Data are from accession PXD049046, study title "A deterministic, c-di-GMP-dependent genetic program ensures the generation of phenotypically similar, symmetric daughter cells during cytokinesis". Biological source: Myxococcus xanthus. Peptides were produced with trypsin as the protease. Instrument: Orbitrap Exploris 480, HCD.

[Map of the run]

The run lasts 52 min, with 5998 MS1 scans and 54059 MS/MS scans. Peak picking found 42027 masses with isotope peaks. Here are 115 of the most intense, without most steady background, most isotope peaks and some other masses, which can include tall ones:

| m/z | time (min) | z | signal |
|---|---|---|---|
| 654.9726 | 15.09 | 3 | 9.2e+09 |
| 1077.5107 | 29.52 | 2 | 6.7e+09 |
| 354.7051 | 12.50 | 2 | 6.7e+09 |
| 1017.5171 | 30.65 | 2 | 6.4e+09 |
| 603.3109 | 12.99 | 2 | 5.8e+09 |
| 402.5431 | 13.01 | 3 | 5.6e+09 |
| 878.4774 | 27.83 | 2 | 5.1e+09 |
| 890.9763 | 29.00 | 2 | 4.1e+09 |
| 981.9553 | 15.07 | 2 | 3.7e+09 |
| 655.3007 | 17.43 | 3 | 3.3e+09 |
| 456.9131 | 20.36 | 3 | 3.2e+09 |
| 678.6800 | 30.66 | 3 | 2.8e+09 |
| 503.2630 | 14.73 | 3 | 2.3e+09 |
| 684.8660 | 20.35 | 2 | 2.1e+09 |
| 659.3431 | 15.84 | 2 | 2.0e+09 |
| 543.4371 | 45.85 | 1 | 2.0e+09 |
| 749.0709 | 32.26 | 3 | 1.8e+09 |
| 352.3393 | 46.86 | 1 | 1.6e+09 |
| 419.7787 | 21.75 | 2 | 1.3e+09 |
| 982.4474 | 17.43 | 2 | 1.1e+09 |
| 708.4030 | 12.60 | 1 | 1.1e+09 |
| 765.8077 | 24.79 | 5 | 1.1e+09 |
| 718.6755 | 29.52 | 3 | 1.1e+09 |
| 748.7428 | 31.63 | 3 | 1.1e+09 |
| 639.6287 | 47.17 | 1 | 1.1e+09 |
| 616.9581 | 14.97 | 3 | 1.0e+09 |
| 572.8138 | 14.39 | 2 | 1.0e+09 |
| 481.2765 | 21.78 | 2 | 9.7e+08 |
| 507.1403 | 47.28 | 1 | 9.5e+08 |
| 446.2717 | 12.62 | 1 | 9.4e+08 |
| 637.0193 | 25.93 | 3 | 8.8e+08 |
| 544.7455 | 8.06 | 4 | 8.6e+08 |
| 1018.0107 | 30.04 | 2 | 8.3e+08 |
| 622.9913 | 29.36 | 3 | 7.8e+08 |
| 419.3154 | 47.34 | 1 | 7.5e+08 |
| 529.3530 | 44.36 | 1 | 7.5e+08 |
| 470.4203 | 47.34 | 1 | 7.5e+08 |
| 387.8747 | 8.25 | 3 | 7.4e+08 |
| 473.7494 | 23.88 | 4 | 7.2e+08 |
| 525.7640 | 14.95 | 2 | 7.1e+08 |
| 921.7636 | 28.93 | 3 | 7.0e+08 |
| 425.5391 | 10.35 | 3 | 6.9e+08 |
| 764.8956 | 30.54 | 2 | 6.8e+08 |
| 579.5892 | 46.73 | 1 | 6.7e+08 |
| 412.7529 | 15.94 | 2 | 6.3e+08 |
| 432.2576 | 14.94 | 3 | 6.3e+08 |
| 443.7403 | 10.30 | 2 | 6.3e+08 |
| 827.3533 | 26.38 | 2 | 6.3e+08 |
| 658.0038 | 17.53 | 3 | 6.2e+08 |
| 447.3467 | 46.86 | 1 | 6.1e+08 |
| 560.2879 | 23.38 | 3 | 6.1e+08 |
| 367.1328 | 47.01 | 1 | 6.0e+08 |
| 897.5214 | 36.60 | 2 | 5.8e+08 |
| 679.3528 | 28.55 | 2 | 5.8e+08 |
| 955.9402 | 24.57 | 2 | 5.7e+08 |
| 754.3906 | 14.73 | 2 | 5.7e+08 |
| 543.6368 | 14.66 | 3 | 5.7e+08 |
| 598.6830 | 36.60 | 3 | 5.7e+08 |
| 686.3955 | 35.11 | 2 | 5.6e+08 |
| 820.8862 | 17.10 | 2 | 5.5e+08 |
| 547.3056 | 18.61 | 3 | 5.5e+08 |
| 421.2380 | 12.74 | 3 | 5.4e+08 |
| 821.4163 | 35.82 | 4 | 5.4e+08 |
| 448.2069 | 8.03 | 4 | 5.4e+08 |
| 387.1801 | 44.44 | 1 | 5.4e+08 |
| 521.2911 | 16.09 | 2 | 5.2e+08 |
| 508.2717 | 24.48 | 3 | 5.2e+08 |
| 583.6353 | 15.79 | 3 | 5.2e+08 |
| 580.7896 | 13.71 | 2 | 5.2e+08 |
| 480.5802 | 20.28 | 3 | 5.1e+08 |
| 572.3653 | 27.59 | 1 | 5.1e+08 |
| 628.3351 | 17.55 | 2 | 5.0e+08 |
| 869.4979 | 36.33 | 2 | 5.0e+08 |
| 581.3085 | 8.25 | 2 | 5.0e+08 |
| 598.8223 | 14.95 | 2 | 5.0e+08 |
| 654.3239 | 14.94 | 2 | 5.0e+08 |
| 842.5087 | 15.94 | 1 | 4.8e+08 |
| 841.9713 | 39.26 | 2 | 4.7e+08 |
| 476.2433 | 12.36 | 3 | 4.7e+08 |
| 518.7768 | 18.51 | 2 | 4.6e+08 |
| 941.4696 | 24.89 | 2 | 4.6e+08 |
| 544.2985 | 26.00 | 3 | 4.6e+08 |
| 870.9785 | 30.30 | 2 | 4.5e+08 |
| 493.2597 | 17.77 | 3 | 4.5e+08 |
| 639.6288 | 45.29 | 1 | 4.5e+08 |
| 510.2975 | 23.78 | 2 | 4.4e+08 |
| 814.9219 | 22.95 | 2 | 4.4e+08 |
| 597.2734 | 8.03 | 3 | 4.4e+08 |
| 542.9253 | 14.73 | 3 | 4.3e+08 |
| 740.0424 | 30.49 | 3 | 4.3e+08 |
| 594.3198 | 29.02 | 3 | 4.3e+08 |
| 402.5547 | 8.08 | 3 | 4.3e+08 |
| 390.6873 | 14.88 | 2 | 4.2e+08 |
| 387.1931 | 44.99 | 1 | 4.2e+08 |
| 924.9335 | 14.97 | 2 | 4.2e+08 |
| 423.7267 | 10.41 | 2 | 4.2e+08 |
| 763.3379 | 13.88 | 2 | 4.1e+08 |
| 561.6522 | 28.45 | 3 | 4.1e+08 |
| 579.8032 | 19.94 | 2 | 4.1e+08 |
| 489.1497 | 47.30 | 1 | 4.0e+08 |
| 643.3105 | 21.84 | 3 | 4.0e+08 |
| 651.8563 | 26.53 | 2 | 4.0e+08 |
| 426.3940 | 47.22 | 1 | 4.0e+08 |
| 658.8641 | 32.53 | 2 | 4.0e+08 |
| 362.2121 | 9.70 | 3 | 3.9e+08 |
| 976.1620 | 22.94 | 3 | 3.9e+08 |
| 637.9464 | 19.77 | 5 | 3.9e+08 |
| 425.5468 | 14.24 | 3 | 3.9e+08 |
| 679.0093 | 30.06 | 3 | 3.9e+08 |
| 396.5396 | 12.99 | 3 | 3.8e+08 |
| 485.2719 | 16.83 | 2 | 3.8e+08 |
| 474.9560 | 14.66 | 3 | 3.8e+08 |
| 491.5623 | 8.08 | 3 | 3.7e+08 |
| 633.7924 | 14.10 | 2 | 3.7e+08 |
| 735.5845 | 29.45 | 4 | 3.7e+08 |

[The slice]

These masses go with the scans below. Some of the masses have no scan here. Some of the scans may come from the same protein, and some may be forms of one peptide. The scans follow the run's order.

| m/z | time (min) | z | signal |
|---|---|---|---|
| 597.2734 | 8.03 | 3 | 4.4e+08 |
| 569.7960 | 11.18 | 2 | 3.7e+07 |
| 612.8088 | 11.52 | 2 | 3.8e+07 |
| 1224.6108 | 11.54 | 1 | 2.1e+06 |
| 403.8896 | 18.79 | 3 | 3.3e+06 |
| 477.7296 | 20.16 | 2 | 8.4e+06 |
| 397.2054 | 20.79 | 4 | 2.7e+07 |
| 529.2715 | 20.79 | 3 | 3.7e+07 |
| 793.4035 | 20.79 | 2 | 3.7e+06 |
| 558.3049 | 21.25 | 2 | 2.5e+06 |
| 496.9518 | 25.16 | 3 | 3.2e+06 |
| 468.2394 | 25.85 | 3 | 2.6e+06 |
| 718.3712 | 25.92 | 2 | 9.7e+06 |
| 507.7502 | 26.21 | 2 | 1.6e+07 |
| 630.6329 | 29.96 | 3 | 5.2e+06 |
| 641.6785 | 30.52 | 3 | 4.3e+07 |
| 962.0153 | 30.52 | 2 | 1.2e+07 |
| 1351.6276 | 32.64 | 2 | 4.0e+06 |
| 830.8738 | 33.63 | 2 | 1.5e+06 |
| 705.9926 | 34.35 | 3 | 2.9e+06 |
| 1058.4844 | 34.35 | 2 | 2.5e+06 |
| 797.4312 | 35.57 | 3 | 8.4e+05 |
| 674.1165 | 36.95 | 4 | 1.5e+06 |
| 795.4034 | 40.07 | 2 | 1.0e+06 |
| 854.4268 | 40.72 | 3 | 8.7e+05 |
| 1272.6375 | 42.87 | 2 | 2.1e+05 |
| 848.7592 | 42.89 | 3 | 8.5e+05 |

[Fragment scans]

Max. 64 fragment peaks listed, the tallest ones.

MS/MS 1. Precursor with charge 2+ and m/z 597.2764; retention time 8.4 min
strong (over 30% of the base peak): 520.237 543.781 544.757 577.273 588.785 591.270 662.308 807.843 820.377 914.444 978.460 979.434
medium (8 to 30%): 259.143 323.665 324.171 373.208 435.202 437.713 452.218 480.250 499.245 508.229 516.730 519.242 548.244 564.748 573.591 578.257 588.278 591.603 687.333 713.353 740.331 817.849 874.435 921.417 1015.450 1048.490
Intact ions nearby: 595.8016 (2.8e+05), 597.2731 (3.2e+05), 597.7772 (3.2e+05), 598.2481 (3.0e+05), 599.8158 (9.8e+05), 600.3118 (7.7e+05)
What it could be: {"SQGTSAAAM(+15.99)PEK": 0.99}
Source protein: succinate dehydrogenase (sdhA, Q1D6J1)
Labelled peaks: y10 at 978.460, y8 at 820.377, y10-CH4SO at 914.444, y4 at 520.237, y11-H2O^2 at 544.757, y6 at 662.308, y5 at 591.270, y3 at 373.208, y9 at 921.417, parent-H2O^2 at 588.278, y9-H2O^2 at 452.218

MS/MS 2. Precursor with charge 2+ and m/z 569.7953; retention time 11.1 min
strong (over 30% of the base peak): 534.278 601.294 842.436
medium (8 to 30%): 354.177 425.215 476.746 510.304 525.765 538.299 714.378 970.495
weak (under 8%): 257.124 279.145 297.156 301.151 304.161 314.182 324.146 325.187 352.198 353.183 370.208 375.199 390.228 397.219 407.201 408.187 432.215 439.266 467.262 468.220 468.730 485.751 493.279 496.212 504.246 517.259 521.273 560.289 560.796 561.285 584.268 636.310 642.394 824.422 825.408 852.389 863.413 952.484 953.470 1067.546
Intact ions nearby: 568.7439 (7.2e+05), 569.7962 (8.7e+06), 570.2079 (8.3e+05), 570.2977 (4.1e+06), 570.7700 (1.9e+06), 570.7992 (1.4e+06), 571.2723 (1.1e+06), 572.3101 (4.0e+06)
What it could be: {"APQQIPEAER": 0.99}
Source protein: succinate dehydrogenase (sdhA, Q1D6J1)
Labelled peaks: y5 at 601.294, y9^2 at 534.278, y7 at 842.436, y6 at 714.378, y8 at 970.495, b4 at 425.215, int. PQQ at 354.177, y8-H2O^2 at 476.746, y9-NH3^2 at 525.765, b5 at 538.299, a5 at 510.304, y5^2 at 301.151, y3 at 375.199, int. PQQI at 467.262, y8-NH3 at 953.470, y7-NH3 at 825.408, b3 at 297.156, int. QQ at 257.124, y5-NH3 at 584.268, parent-NH3^2 at 561.285, b3-H2O at 279.145, y4 at 504.246, y8^2 at 485.751, b5-NH3 at 521.273, b4-NH3 at 408.187, y7-H2O at 824.422, a4 at 397.219, y8-H2O at 952.484, int. QQI at 370.208, parent-H2O^2 at 560.796, y2 at 304.161, b4-H2O at 407.201, y9 at 1067.546

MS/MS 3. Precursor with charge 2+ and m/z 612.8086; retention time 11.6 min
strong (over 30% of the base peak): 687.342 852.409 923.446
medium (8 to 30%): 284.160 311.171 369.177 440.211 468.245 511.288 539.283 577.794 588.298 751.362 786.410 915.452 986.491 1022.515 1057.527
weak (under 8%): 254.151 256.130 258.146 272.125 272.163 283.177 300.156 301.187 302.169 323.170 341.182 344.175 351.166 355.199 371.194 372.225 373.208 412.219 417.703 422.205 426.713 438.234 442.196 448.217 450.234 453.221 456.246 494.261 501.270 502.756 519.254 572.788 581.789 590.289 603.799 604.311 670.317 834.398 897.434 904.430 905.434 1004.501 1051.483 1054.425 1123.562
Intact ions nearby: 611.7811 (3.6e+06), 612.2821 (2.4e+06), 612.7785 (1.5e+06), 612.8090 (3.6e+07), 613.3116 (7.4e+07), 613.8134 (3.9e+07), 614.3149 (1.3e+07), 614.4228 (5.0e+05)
What it could be: {"TTVATYSEAGPK": 0.99}
Source protein: succinate dehydrogenase (sdhA, Q1D6J1)
Labelled peaks: y9 at 923.446, y8 at 852.409, y10 at 1022.515, b3-H2O at 284.160, y7 at 751.362, y6 at 588.298, y3 at 301.187, y4 at 372.225, y9-H2O at 905.434, y10-H2O^2 at 502.756, b3 at 302.169, y3-H2O at 283.177, b4 at 373.208, y9-H2O^2 at 453.221, y10-H2O at 1004.501, int. TVA at 272.163, y8-H2O^2 at 417.703, b4-H2O at 355.199, y5 at 501.270, b5-H2O at 456.246, int. TVA-H2O at 254.151, parent-H2O^2 at 603.799, y8^2 at 426.713, y8-H2O at 834.398, y11 at 1123.562

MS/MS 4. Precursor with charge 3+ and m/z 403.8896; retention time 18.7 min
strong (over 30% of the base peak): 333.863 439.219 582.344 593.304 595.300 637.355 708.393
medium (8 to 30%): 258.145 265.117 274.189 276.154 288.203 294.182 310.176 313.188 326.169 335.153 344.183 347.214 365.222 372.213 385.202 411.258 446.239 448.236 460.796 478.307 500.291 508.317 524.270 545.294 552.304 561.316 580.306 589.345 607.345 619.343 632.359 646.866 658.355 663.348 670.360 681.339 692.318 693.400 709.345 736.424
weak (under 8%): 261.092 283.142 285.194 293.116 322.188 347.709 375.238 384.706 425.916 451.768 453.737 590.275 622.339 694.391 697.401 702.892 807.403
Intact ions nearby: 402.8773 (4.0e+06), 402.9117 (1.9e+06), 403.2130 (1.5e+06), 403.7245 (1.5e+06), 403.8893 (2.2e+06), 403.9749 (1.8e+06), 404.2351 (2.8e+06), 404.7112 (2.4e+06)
What it could be: {"IKGVMEIYEK": 0.90}
Source protein: succinate dehydrogenase (sdhA, Q1D6J1)
Labelled peaks: y3 at 439.219, y2-H2O at 258.145, y4 at 552.304, y2 at 276.154, b6 at 658.355, y5 at 681.339, y5-H2O at 663.348

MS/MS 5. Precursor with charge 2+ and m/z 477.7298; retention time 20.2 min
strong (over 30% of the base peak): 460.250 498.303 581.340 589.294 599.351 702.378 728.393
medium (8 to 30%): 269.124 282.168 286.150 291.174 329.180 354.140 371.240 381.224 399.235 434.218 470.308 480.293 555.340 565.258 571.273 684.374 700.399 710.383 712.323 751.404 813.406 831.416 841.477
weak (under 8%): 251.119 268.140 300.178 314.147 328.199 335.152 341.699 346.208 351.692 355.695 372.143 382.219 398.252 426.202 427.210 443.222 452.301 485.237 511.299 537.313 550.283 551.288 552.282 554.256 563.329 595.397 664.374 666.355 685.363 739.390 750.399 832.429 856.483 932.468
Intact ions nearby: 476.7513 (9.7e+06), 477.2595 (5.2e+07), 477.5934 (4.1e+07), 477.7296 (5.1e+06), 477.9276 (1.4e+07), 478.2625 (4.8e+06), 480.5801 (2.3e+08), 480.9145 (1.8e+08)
What it could be: {"EIFMVC(+57.02)R": 0.90}
Source protein: succinate dehydrogenase (sdhA, Q1D6J1)
Labelled peaks: y5 at 712.323, y4 at 565.258, y3 at 434.218, y2 at 335.152
Another precursor seems to contribute: ERLVTELENQAK, 3+, precursor 477.26. Ions: b2 at 286.150, y3 at 346.208, b3 at 399.235, y4 at 460.250, b4 at 498.303, y5 at 589.294, b5 at 599.351, y6 at 702.378, b6 at 728.393, y7 at 831.416, b7 at 841.477, y8 at 932.468

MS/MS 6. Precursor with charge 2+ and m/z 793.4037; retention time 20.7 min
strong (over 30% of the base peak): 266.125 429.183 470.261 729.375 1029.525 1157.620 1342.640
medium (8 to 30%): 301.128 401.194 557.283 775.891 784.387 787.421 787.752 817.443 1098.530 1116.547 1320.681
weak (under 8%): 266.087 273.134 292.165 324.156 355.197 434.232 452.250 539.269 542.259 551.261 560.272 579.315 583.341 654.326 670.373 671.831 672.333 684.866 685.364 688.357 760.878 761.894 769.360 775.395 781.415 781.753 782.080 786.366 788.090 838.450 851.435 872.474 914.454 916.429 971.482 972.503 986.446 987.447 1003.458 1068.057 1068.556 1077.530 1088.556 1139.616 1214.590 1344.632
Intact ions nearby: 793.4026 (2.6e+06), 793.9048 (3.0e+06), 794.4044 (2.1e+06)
What it could be: {"GAHYKPDFSLPEPK": 0.99}
Source protein: succinate dehydrogenase (sdhA, Q1D6J1)
Labelled peaks: y9 at 1029.525, b3 at 266.125, y4 at 470.261, y10 at 1157.620, b4 at 429.183, b12 at 1342.640, y12^2 at 729.375, y11 at 1320.681, b5 at 557.283, b10 at 1116.547, a4 at 401.194, int. HY at 301.128, y7 at 817.443, b10-H2O at 1098.530, b7 at 769.360, int. YK at 292.165, y6 at 670.373, y3-H2O at 355.197, y8-H2O at 914.454, b9 at 1003.458, int. HY-CO at 273.134, b8 at 916.429, int. PDFSL at 560.272, b12^2 M+1 at 672.333, y5 at 583.341, a10 at 1088.556, b12^2 at 671.831, int. PEP at 324.156, y10^2 at 579.315, y10-H2O at 1139.616, b5-H2O at 539.269, y4-H2O at 452.250

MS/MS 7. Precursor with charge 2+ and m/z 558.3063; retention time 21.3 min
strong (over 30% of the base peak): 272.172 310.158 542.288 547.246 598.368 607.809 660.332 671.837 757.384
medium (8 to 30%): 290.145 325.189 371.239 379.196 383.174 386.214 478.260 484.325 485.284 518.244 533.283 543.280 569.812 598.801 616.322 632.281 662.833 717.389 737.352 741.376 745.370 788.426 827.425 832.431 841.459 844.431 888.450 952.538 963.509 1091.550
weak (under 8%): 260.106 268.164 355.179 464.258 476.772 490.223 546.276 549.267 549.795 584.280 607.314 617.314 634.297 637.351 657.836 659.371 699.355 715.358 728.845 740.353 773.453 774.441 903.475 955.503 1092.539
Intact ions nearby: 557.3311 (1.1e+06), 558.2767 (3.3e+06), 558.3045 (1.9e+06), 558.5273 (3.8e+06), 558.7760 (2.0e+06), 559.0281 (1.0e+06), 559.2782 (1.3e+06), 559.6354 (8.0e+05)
What it could be: {"YK(+226.08)NLVPR": 0.90}
Source protein: succinate dehydrogenase (sdhA, Q1D6J1)
Labelled peaks: y2 at 272.172, y5 at 598.368, y3 at 371.239, b4 at 745.370, b3 at 632.281, b2 at 518.244, b5 at 844.431, y6 at 952.538, y4 at 484.325, y6^2 at 476.772, parent-NH3^2 at 549.795

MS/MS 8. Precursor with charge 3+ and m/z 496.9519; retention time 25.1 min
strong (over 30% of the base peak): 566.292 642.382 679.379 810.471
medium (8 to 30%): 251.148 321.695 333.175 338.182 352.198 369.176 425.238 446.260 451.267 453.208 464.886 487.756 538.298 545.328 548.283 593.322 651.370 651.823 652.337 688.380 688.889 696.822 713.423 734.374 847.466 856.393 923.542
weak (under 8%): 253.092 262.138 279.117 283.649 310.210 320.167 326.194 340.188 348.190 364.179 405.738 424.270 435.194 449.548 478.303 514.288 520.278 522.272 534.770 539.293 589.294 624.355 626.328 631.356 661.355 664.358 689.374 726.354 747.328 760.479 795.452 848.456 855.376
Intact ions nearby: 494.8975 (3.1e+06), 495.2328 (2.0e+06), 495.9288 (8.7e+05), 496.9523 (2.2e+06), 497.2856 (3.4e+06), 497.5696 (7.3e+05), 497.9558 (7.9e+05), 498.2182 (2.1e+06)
What it could be: {"LDVTHIPAPVLDAK": 0.99}
Source protein: succinate dehydrogenase (sdhA, Q1D6J1)
Labelled peaks: y8 at 810.471, y6 at 642.382, b5 at 566.292, b6 at 679.379, y4 at 446.260, int. VTH at 338.182, a5 at 538.298, int. DVTH at 453.208, int. PVLD at 425.238, y6^2 at 321.695, b5-H2O at 548.283, b8 at 847.466, y5 at 545.328, y13^2 at 688.380, int. THI at 352.198, y3 at 333.175, int. VTHI at 451.267, y7 at 713.423, int. HI at 251.148, y9 at 923.542, b5^2 at 283.649, b6^2 at 340.188, y8^2 at 405.738, int. PAPVL at 478.303, b6-H2O at 661.355, int. PVL at 310.210

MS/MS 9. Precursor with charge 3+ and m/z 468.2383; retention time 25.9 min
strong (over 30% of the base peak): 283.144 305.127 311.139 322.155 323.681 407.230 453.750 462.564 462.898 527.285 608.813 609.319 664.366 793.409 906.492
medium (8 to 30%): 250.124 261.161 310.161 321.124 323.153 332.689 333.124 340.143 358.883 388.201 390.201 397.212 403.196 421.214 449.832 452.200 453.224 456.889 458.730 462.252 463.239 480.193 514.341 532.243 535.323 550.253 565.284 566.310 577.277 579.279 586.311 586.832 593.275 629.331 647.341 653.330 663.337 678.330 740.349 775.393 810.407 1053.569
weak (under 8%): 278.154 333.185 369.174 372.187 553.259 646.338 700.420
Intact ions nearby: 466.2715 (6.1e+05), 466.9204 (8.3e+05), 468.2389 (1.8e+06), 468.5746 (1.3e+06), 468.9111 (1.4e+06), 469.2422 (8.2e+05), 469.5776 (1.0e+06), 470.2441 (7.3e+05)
What it could be: {"WYFLEEKYPK": 0.99}
Source protein: succinate dehydrogenase (sdhA, Q1D6J1)
Labelled peaks: int. YF-CO at 283.144, y6 at 793.409, y7 at 906.492, parent-NH3^3 M+1 at 462.898, parent-NH3^3 at 462.564, y8^2 at 527.285, y3 at 407.230, a2 at 322.155, y5 at 664.366, y9^2 M+1 at 609.319, y9^2 at 608.813, int. YF at 311.139, y5-H2O^2 at 323.681, y7^2 at 453.750, int. EEKY at 550.253, y4 at 535.323, y6-H2O^2 at 388.201, int. FL at 261.161, y8 at 1053.569, y5-NH3 at 647.341, y6-H2O at 775.393, y5^2 at 332.689, y6^2 at 397.212, y3-NH3 at 390.201

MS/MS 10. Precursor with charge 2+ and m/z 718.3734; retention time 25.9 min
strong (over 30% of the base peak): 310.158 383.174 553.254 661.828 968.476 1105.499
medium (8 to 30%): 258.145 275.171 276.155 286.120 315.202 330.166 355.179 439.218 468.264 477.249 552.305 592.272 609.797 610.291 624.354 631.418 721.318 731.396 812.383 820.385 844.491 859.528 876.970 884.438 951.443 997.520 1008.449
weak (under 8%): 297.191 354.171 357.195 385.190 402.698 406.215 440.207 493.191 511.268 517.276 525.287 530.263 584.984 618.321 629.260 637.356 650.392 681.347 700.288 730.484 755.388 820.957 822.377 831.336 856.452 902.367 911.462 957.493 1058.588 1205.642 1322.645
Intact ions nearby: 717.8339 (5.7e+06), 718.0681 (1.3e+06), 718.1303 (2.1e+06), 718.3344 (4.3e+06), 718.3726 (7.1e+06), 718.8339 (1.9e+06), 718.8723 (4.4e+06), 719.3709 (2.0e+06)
Against scan 4, this peptide measures about 226.09 Da heavier. The peaks in common include that scan's y2, y3, y4 and y5. Moved by the same mass: that scan's b6 to 884.438.
What it could be: {"IK(+226.08)GVMEIYEK": 0.90}
Source protein: succinate dehydrogenase (sdhA, Q1D6J1)
Labelled peaks: y8 at 968.476, y9^2 at 661.828, y3 at 439.218, y8-NH3 at 951.443, b2 at 468.264, b6 at 884.438, y6 at 812.383, b7 at 997.520, y2 at 276.155, y2-H2O at 258.145, y4 at 552.305, b4 at 624.354, y7 at 911.462, y5 at 681.347, b3 at 525.287, y9 at 1322.645, int. K(+226.08)GV at 511.268, b5 at 755.388

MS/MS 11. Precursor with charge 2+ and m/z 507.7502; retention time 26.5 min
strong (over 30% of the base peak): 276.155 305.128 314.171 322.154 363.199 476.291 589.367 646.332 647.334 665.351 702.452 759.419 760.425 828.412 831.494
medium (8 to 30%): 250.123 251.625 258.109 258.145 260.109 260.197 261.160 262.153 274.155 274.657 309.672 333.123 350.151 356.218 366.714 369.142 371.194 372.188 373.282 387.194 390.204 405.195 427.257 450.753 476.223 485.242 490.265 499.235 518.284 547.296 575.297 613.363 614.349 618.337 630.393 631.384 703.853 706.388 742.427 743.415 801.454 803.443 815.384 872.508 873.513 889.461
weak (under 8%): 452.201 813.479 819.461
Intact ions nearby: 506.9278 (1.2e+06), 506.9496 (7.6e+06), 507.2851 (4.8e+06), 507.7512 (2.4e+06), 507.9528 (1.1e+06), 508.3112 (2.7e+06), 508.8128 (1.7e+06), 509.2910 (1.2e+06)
Compared with scan 9, this peptide measures about 388.21 Da lighter. Shifted by that mass: that scan's y5 to 276.155 (y2 here), y6 to 405.195 (y3 here), y7 to 518.284 (y4 here), y8 to 665.351 (y5 here).
What it could be: {"WYFLEEK": 0.99}
Source protein: succinate dehydrogenase (sdhA, Q1D6J1)
Labelled peaks: y5 at 665.351, y5-H2O at 647.334, y6 at 828.412, a2 at 322.154, y2 at 276.155, y4 at 518.284, y2-H2O at 258.145, parent-NH3^2 at 499.235, y3 at 405.195, int. FLE at 390.204, b2 at 350.151
Another precursor seems to contribute: GFRDVALEQEILK, 3+, precursor 506.62. Ions: y2 at 260.197, y3 at 373.282, b4 at 476.223, b5 at 575.297, b6 at 646.332, b7 at 759.419, y7 at 872.508

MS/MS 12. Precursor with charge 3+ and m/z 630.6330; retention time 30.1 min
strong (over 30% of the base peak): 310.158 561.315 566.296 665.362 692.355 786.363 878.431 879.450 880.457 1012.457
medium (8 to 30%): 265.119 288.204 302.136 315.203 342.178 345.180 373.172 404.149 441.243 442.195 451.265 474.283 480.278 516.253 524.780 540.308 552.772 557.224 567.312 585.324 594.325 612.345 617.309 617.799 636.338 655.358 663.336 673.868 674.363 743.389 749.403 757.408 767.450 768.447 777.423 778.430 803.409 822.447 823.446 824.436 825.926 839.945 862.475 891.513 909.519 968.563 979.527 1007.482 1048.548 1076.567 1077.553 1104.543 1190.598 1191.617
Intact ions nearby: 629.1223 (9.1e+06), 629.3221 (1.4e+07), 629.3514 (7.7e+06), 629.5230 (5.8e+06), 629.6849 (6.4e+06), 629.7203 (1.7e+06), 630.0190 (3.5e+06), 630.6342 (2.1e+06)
What it could be: {"TKDPTQDPEWMSLWR": 0.99}
Source protein: succinate dehydrogenase (sdhA, Q1D6J1)
Labelled peaks: y5 at 692.355, y4 at 561.315, y6 at 878.431, b7 at 786.363, b9 at 1012.457, y8 at 1104.543, y8^2 at 552.772, y3 at 474.283, int. DPTQ at 442.195, y7 at 1007.482, b3 at 345.180

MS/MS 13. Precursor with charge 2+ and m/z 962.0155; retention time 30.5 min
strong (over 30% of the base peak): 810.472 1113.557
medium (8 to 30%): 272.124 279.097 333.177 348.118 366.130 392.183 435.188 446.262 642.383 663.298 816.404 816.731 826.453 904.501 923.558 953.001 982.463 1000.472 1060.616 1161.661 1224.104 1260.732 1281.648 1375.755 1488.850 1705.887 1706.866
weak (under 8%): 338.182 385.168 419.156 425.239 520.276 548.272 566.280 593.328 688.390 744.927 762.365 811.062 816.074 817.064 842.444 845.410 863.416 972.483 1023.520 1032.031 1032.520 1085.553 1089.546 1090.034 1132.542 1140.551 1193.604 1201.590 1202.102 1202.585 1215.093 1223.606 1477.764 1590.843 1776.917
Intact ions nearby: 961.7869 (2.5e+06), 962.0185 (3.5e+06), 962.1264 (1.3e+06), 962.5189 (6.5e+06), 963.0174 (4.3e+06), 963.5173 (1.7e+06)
Compared with scan 8, this peptide measures about 434.18 Da heavier. Recurring here: that scan's y3, y4, y6, y8, y9 and y13^2. Moved by the same mass: that scan's b5 to 1000.472 (b9 here), b6 to 1113.557 (b10 here), b8 to 1281.648 (b12 here).
What it could be: {"DGVYLDVTHIPAPVLDAK": 0.99}
Source protein: succinate dehydrogenase (sdhA, Q1D6J1)
Labelled peaks: y8 at 810.472, b10 at 1113.557, b3 at 272.124, y11 at 1161.661, b9 at 1000.472, y6 at 642.383, y10 at 1060.616, y9 at 923.558, y13 at 1375.755, b4 at 435.188, b12 at 1281.648, y15^2 at 826.453, y4 at 446.262, y3 at 333.177, b9-H2O at 982.463, b16 at 1705.887, b6 at 663.298, y17^2 at 904.501, int. YLD at 392.183, y12 at 1260.732, y14 at 1488.850, parent-H2O^2 at 953.001, b5 at 548.272, b8 at 863.416, y14^2 at 744.927, b7 at 762.365, a9 at 972.483, b14 at 1477.764, int. PVLD at 425.239, int. PAPVLD at 593.328, a5 at 520.276, y13^2 at 688.390, b15 at 1590.843, b17 at 1776.917, int. VTH at 338.182, b8-H2O at 845.410

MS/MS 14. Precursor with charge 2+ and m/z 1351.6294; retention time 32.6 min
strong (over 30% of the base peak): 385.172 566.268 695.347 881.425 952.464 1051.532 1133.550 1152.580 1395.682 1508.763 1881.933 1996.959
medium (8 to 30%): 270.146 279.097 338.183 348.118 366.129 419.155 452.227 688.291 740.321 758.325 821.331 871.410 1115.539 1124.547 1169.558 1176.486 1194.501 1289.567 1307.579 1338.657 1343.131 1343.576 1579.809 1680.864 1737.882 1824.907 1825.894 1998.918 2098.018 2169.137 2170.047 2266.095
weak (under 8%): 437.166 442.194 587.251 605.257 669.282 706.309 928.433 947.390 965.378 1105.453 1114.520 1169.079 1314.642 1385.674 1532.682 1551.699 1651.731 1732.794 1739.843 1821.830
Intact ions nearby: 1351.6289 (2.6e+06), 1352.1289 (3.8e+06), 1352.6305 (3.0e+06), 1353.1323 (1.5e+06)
What it could be: not identified

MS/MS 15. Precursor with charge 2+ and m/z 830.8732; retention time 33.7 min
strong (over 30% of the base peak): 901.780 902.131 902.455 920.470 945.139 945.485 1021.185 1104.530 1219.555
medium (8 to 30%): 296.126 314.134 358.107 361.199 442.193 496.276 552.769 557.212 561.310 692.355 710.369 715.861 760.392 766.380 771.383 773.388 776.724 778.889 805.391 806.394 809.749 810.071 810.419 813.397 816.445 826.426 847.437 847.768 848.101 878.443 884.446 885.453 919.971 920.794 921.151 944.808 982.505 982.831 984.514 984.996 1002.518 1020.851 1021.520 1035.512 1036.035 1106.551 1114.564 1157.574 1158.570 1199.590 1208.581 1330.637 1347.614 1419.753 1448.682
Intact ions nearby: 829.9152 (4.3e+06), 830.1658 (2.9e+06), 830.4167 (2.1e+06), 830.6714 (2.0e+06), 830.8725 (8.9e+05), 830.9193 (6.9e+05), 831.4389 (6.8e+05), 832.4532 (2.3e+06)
Against scan 12, the neutral mass is about 229.15 Da lighter. Recurring here: scan 12's y4, y5, y6, y8 and y8^2.
What it could be: {"DPTQDPEWMSLWR": 0.99}
Source protein: succinate dehydrogenase (sdhA, Q1D6J1)
Labelled peaks: y8 at 1104.530, y9 at 1219.555, y4 at 561.310, b3 at 314.134, y10 at 1347.614, y6 at 878.443, y5 at 692.355, b4 at 442.193, y2 at 361.199, b3-H2O at 296.126, y8^2 at 552.769

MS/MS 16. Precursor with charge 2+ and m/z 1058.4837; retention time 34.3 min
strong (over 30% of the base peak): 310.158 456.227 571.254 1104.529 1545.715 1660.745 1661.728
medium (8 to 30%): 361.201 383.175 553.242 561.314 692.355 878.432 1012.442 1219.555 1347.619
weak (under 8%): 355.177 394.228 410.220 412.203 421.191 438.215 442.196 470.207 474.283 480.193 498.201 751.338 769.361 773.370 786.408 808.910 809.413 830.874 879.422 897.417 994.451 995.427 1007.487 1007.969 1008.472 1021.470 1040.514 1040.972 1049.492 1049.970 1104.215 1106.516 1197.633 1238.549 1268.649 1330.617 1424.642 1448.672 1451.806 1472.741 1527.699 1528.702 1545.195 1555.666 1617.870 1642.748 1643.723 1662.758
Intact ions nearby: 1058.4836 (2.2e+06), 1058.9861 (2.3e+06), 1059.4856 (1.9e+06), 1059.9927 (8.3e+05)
Against scan 12, the neutral mass is about 226.08 Da heavier. The peaks in common include scan 12's y3, y4, y5, y6, y7 and y8. Shifted by that mass: scan 12's b3 to 571.254, b7 to 1012.442, b9 to 1238.549.
What it could be: {"TK(+226.08)DPTQDPEWMSLWR": 0.90}
Source protein: succinate dehydrogenase (sdhA, Q1D6J1)
Labelled peaks: b3 at 571.254, y12 at 1545.715, y8 at 1104.529, y13 at 1660.745, b2 at 456.227, y9 at 1219.555, b7 at 1012.442, y4 at 561.314, y5 at 692.355, y6 at 878.432, y10 at 1347.619, y2 at 361.201, b3-H2O at 553.242, b2-H2O at 438.215, int. K(+226.08)D at 470.207, y12-NH3 at 1528.702, parent-NH3^2 at 1049.970, b6 at 897.417, y14^2 M+1 at 1008.472, parent-H2O^2 at 1049.492, y11 at 1448.672, y12-H2O at 1527.699, y3 at 474.283, y12^2 at 773.370, b5 at 769.361, y13-NH3 at 1643.723, y13-H2O at 1642.748, b9 at 1238.549, int. DPTQ at 442.196, b7-NH3 at 995.427, b5-H2O at 751.338, y7 at 1007.487, y14^2 at 1007.969, y13^2 at 830.874, b11 at 1555.666

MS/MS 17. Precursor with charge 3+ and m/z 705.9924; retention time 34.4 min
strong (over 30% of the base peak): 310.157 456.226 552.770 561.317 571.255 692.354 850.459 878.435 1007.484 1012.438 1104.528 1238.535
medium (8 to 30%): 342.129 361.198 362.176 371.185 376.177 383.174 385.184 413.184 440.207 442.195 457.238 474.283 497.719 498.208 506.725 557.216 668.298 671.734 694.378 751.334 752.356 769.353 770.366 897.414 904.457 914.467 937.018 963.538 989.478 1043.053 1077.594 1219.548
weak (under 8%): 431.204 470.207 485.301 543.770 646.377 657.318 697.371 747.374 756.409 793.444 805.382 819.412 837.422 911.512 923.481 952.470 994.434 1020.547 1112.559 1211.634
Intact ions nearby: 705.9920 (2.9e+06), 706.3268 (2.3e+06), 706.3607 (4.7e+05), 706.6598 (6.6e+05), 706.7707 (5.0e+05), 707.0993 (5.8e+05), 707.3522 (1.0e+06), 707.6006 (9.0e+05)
The same neutral mass as scan 16, at another charge and at about the same time. Shared peaks include that scan's y2, y3, y4, y5, y6, y7, y8 and y9.
What it could be: {"TK(+226.08)DPTQDPEWMSLWR": 0.70}
Source protein: succinate dehydrogenase (sdhA, Q1D6J1), if the peptide is right
Labelled peaks: y6 at 878.435, b3 at 571.255, y8 at 1104.528, y4 at 561.317, y5 at 692.354, y8^2 at 552.770, b7 at 1012.438, b2 at 456.226, y7 at 1007.484, b9 at 1238.535, b5-H2O^2 at 376.177, b5 at 769.353, y9 at 1219.548, y2 at 361.198, int. PEW at 413.184, y3 at 474.283, b6 at 897.414, b7-H2O^2 at 497.719, y7-H2O at 989.478, b7^2 at 506.725, int. DPE at 342.129, b6-H2O^2 at 440.207, b7-NH3^2 at 498.208, b5^2 at 385.184, int. DPTQ at 442.195, int. K(+226.08)D at 470.207, b7-H2O at 994.434, y8-H2O^2 at 543.770, y6-NH3^2 at 431.204

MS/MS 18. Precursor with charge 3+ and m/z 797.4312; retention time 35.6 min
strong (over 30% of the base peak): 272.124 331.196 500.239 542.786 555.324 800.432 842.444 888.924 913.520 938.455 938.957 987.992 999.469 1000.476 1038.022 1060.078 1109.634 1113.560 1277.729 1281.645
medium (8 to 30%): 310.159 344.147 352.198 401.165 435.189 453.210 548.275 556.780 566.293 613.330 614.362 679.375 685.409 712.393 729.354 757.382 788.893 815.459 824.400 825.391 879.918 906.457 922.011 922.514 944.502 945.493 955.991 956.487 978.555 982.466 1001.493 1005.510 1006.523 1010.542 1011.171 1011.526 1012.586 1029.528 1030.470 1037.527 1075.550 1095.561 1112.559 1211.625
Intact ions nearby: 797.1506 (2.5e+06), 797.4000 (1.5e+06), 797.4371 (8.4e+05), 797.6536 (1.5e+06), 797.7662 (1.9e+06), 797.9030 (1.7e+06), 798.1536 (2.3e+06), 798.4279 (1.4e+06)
Compared with scan 13, the neutral mass is about 467.26 Da heavier. Shared peaks include that scan's b3, b4, b5, b9, b10 and b12. Shifted by that mass, divided by the ion's charge: scan 13's y3 to 800.432 (y5 here), y4 to 913.520 (y6 here), y6 to 1109.634 (y8 here), y8 to 1277.729 (y10 here), y13^2 to 922.011 (y15^2 here).
What it could be: {"DGVYLDVTHIPAPVLDAK(+226.08)IK": 0.90}
Source protein: succinate dehydrogenase (sdhA, Q1D6J1)
Labelled peaks: y10 at 1277.729, b3 at 272.124, y8^2 at 555.324, b10 at 1113.560, y6 at 913.520, y5 at 800.432, y17^2 at 1060.078, b12 at 1281.645, y8 at 1109.634, b9 at 1000.476, y4 at 685.409, y15^2 M+1 at 922.514, y7 at 1012.586, y16^2 at 978.555, b4 at 435.189, b5 at 548.275, y15^2 at 922.011, int. DVTH at 453.210, y3 at 614.362, int. THI at 352.198, b9-H2O at 982.466

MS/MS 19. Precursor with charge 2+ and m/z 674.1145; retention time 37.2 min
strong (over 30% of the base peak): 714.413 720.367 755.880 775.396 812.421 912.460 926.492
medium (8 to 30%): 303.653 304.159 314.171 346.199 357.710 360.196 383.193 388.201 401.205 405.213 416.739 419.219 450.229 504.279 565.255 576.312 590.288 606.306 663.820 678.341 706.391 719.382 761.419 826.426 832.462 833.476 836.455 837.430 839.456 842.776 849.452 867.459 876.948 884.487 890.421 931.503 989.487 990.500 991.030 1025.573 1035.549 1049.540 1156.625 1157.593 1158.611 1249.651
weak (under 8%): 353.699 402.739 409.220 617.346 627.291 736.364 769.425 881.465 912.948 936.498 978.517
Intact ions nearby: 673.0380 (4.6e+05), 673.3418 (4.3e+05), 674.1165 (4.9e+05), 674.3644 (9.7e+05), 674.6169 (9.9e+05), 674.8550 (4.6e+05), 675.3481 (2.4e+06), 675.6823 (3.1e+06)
What it could be: no peptide assigned
Some peaks fit a peptide that may have been co-isolated: AGKPHDLLPLSGLTHMVPDPLVTER, 4+, precursor 674.11. Ions: y2 at 304.159, y4 at 504.279, y6 at 714.413, b7 at 719.382, b8 at 832.462, y8 at 926.492

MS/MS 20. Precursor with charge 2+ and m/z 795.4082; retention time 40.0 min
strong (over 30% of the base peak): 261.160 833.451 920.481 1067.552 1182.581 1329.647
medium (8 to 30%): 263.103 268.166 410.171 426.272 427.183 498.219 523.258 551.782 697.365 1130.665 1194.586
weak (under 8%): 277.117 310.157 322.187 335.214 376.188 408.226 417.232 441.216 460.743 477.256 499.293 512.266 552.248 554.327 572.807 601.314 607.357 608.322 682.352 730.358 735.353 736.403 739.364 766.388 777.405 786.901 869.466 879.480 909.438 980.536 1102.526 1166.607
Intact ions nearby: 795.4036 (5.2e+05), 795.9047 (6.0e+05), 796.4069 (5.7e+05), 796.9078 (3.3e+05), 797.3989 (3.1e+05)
What it could be: {"FLFDFSPESVVFR": 0.90}
Source protein: CRISPR-associated protein Cas7/Cst2/DevR (devR, Q07765)
Labelled peaks: y7 at 833.451, y11 at 1329.647, y8 at 920.481, y10 at 1182.581, b2 at 261.160, y9 at 1067.552, b4 at 523.258, int. FDF at 410.171, int. FD at 263.103, int. LFD at 376.188, y6 at 736.403, y2 at 322.187, y5 at 607.357, y8^2 at 460.743, b3 at 408.226, y7^2 at 417.232

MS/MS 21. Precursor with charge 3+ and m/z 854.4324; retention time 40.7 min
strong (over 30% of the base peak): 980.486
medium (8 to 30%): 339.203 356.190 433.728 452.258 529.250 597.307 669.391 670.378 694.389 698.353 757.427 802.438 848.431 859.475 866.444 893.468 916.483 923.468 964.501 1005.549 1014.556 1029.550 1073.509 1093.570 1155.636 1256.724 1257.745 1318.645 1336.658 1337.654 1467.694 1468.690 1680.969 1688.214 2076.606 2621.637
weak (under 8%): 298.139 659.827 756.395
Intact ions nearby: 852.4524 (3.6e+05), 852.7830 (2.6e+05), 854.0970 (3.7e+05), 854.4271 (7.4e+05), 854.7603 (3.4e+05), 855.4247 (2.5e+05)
What it could be: {"LGANSLLSC(+57.02)IYSGMIGGPAM(+15.99)VSFAK isolated at M+1": 0.90}
Source protein: succinate dehydrogenase (sdhA, Q1D6J1)
Labelled peaks: y10 at 980.486, y10-CH4SO at 916.483, y8 at 866.444, y9 at 923.468, y11 at 1093.570, b10 at 1029.550, b7 at 669.391, b13-H2O at 1318.645, y8^2 at 433.728, b13 M+1 at 1337.654, b14 M+1 at 1468.690, b14 at 1467.694, b13 at 1336.658, b4 at 356.190, y6 at 698.353

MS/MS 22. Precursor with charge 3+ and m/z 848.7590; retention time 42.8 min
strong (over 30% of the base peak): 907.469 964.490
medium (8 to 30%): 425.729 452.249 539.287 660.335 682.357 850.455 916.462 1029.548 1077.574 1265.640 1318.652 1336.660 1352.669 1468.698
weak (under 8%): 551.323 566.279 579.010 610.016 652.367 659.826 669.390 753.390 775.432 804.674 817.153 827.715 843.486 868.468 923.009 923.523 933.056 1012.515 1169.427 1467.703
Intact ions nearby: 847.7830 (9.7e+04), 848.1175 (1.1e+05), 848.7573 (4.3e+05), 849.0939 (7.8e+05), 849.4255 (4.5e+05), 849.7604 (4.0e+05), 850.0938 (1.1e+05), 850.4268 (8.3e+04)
What it could be: {"LGANSLLSC(+57.02)IYSGMIGGPAMVSFAK": 0.99}
Source protein: succinate dehydrogenase (sdhA, Q1D6J1)
Labelled peaks: y10 at 964.490, y9 at 907.469, y8^2 at 425.729, y11 at 1077.574, y8 at 850.455, y4 at 452.249, b13 at 1336.660, b10 at 1029.548, b9 at 916.462, b13-H2O at 1318.652, y13 at 1265.640, y6 at 682.357, y14 at 1352.669, y11^2 at 539.287, b14 M+1 at 1468.698, b7-NH3 at 652.367, b7 at 669.390, y5 at 551.323, b14 at 1467.703, y7 at 753.390, b10-NH3 at 1012.515

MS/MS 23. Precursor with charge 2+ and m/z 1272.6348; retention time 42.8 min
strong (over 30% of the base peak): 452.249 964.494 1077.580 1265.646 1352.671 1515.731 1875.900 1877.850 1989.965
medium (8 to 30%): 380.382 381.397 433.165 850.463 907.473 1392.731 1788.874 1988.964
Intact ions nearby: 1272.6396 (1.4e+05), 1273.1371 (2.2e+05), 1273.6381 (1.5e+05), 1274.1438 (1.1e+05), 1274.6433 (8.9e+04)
The same neutral mass as scan 22, in a different charge state and at about the same time. Recurring here: scan 22's y4, y8, y9, y10, y11, y13 and y14.
What it could be: {"LGANSLLSC(+57.02)IYSGMIGGPAMVSFAK": 0.90}
Source protein: succinate dehydrogenase (sdhA, Q1D6J1)
Labelled peaks: y10 at 964.494, y15 at 1515.731, y18 at 1875.900, y14 at 1352.671, y19 M+1 at 1989.965, y4 at 452.249, y13 at 1265.646, y11 at 1077.580, y9 at 907.473, y17 at 1788.874, y19 at 1988.964, y8 at 850.463

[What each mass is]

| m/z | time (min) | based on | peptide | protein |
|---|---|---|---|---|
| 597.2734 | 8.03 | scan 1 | SQGTSAAAM(+15.99)PEK | sdhA |
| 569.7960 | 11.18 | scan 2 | APQQIPEAER | sdhA |
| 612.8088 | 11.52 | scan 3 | TTVATYSEAGPK | sdhA |
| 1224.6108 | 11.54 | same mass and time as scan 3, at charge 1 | TTVATYSEAGPK | sdhA |
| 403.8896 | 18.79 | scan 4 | IKGVMEIYEK | sdhA |
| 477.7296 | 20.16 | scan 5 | EIFMVC(+57.02)R | sdhA |
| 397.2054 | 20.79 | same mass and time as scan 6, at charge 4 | GAHYKPDFSLPEPK | sdhA |
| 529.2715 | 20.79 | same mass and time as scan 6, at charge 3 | GAHYKPDFSLPEPK | sdhA |
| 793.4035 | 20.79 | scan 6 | GAHYKPDFSLPEPK | sdhA |
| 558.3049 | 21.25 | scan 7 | YK(+226.08)NLVPR | sdhA |
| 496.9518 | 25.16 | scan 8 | LDVTHIPAPVLDAK | sdhA |
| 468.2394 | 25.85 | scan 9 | WYFLEEKYPK | sdhA |
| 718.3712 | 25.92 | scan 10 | IK(+226.08)GVMEIYEK | sdhA |
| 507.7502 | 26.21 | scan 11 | WYFLEEK | sdhA |
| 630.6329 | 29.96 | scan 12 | TKDPTQDPEWMSLWR | sdhA |
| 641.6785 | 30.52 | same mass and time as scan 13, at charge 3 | DGVYLDVTHIPAPVLDAK | sdhA |
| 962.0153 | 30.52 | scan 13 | DGVYLDVTHIPAPVLDAK | sdhA |
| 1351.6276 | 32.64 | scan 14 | not assigned | - |
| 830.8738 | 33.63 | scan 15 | DPTQDPEWMSLWR | sdhA |
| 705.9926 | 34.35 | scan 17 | TK(+226.08)DPTQDPEWMSLWR (uncertain) | sdhA, if the peptide is right |
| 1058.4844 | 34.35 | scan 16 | TK(+226.08)DPTQDPEWMSLWR | sdhA |
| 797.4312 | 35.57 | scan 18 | DGVYLDVTHIPAPVLDAK(+226.08)IK | sdhA |
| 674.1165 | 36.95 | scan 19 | not assigned | - |
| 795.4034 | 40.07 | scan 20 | FLFDFSPESVVFR | devR |
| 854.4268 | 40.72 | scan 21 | LGANSLLSC(+57.02)IYSGMIGGPAM(+15.99)VSFAK isolated at M+1 | sdhA |
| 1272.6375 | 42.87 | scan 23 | LGANSLLSC(+57.02)IYSGMIGGPAMVSFAK | sdhA |
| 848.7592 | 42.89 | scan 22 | LGANSLLSC(+57.02)IYSGMIGGPAMVSFAK | sdhA |

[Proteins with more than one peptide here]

- Scans 1, 2, 3, 4, 5, 6, 7, 8, 9, 10, 11, 12, 13, 15, 16, 18, 21, 22 and 23: 15 peptides of succinate dehydrogenase (sdhA, Q1D6J1). These scans cover residues 273-299, 305-311, 321-348, 416-452, 559-587 and 596-607 of its 626 residues. Scan 17 may belong here too.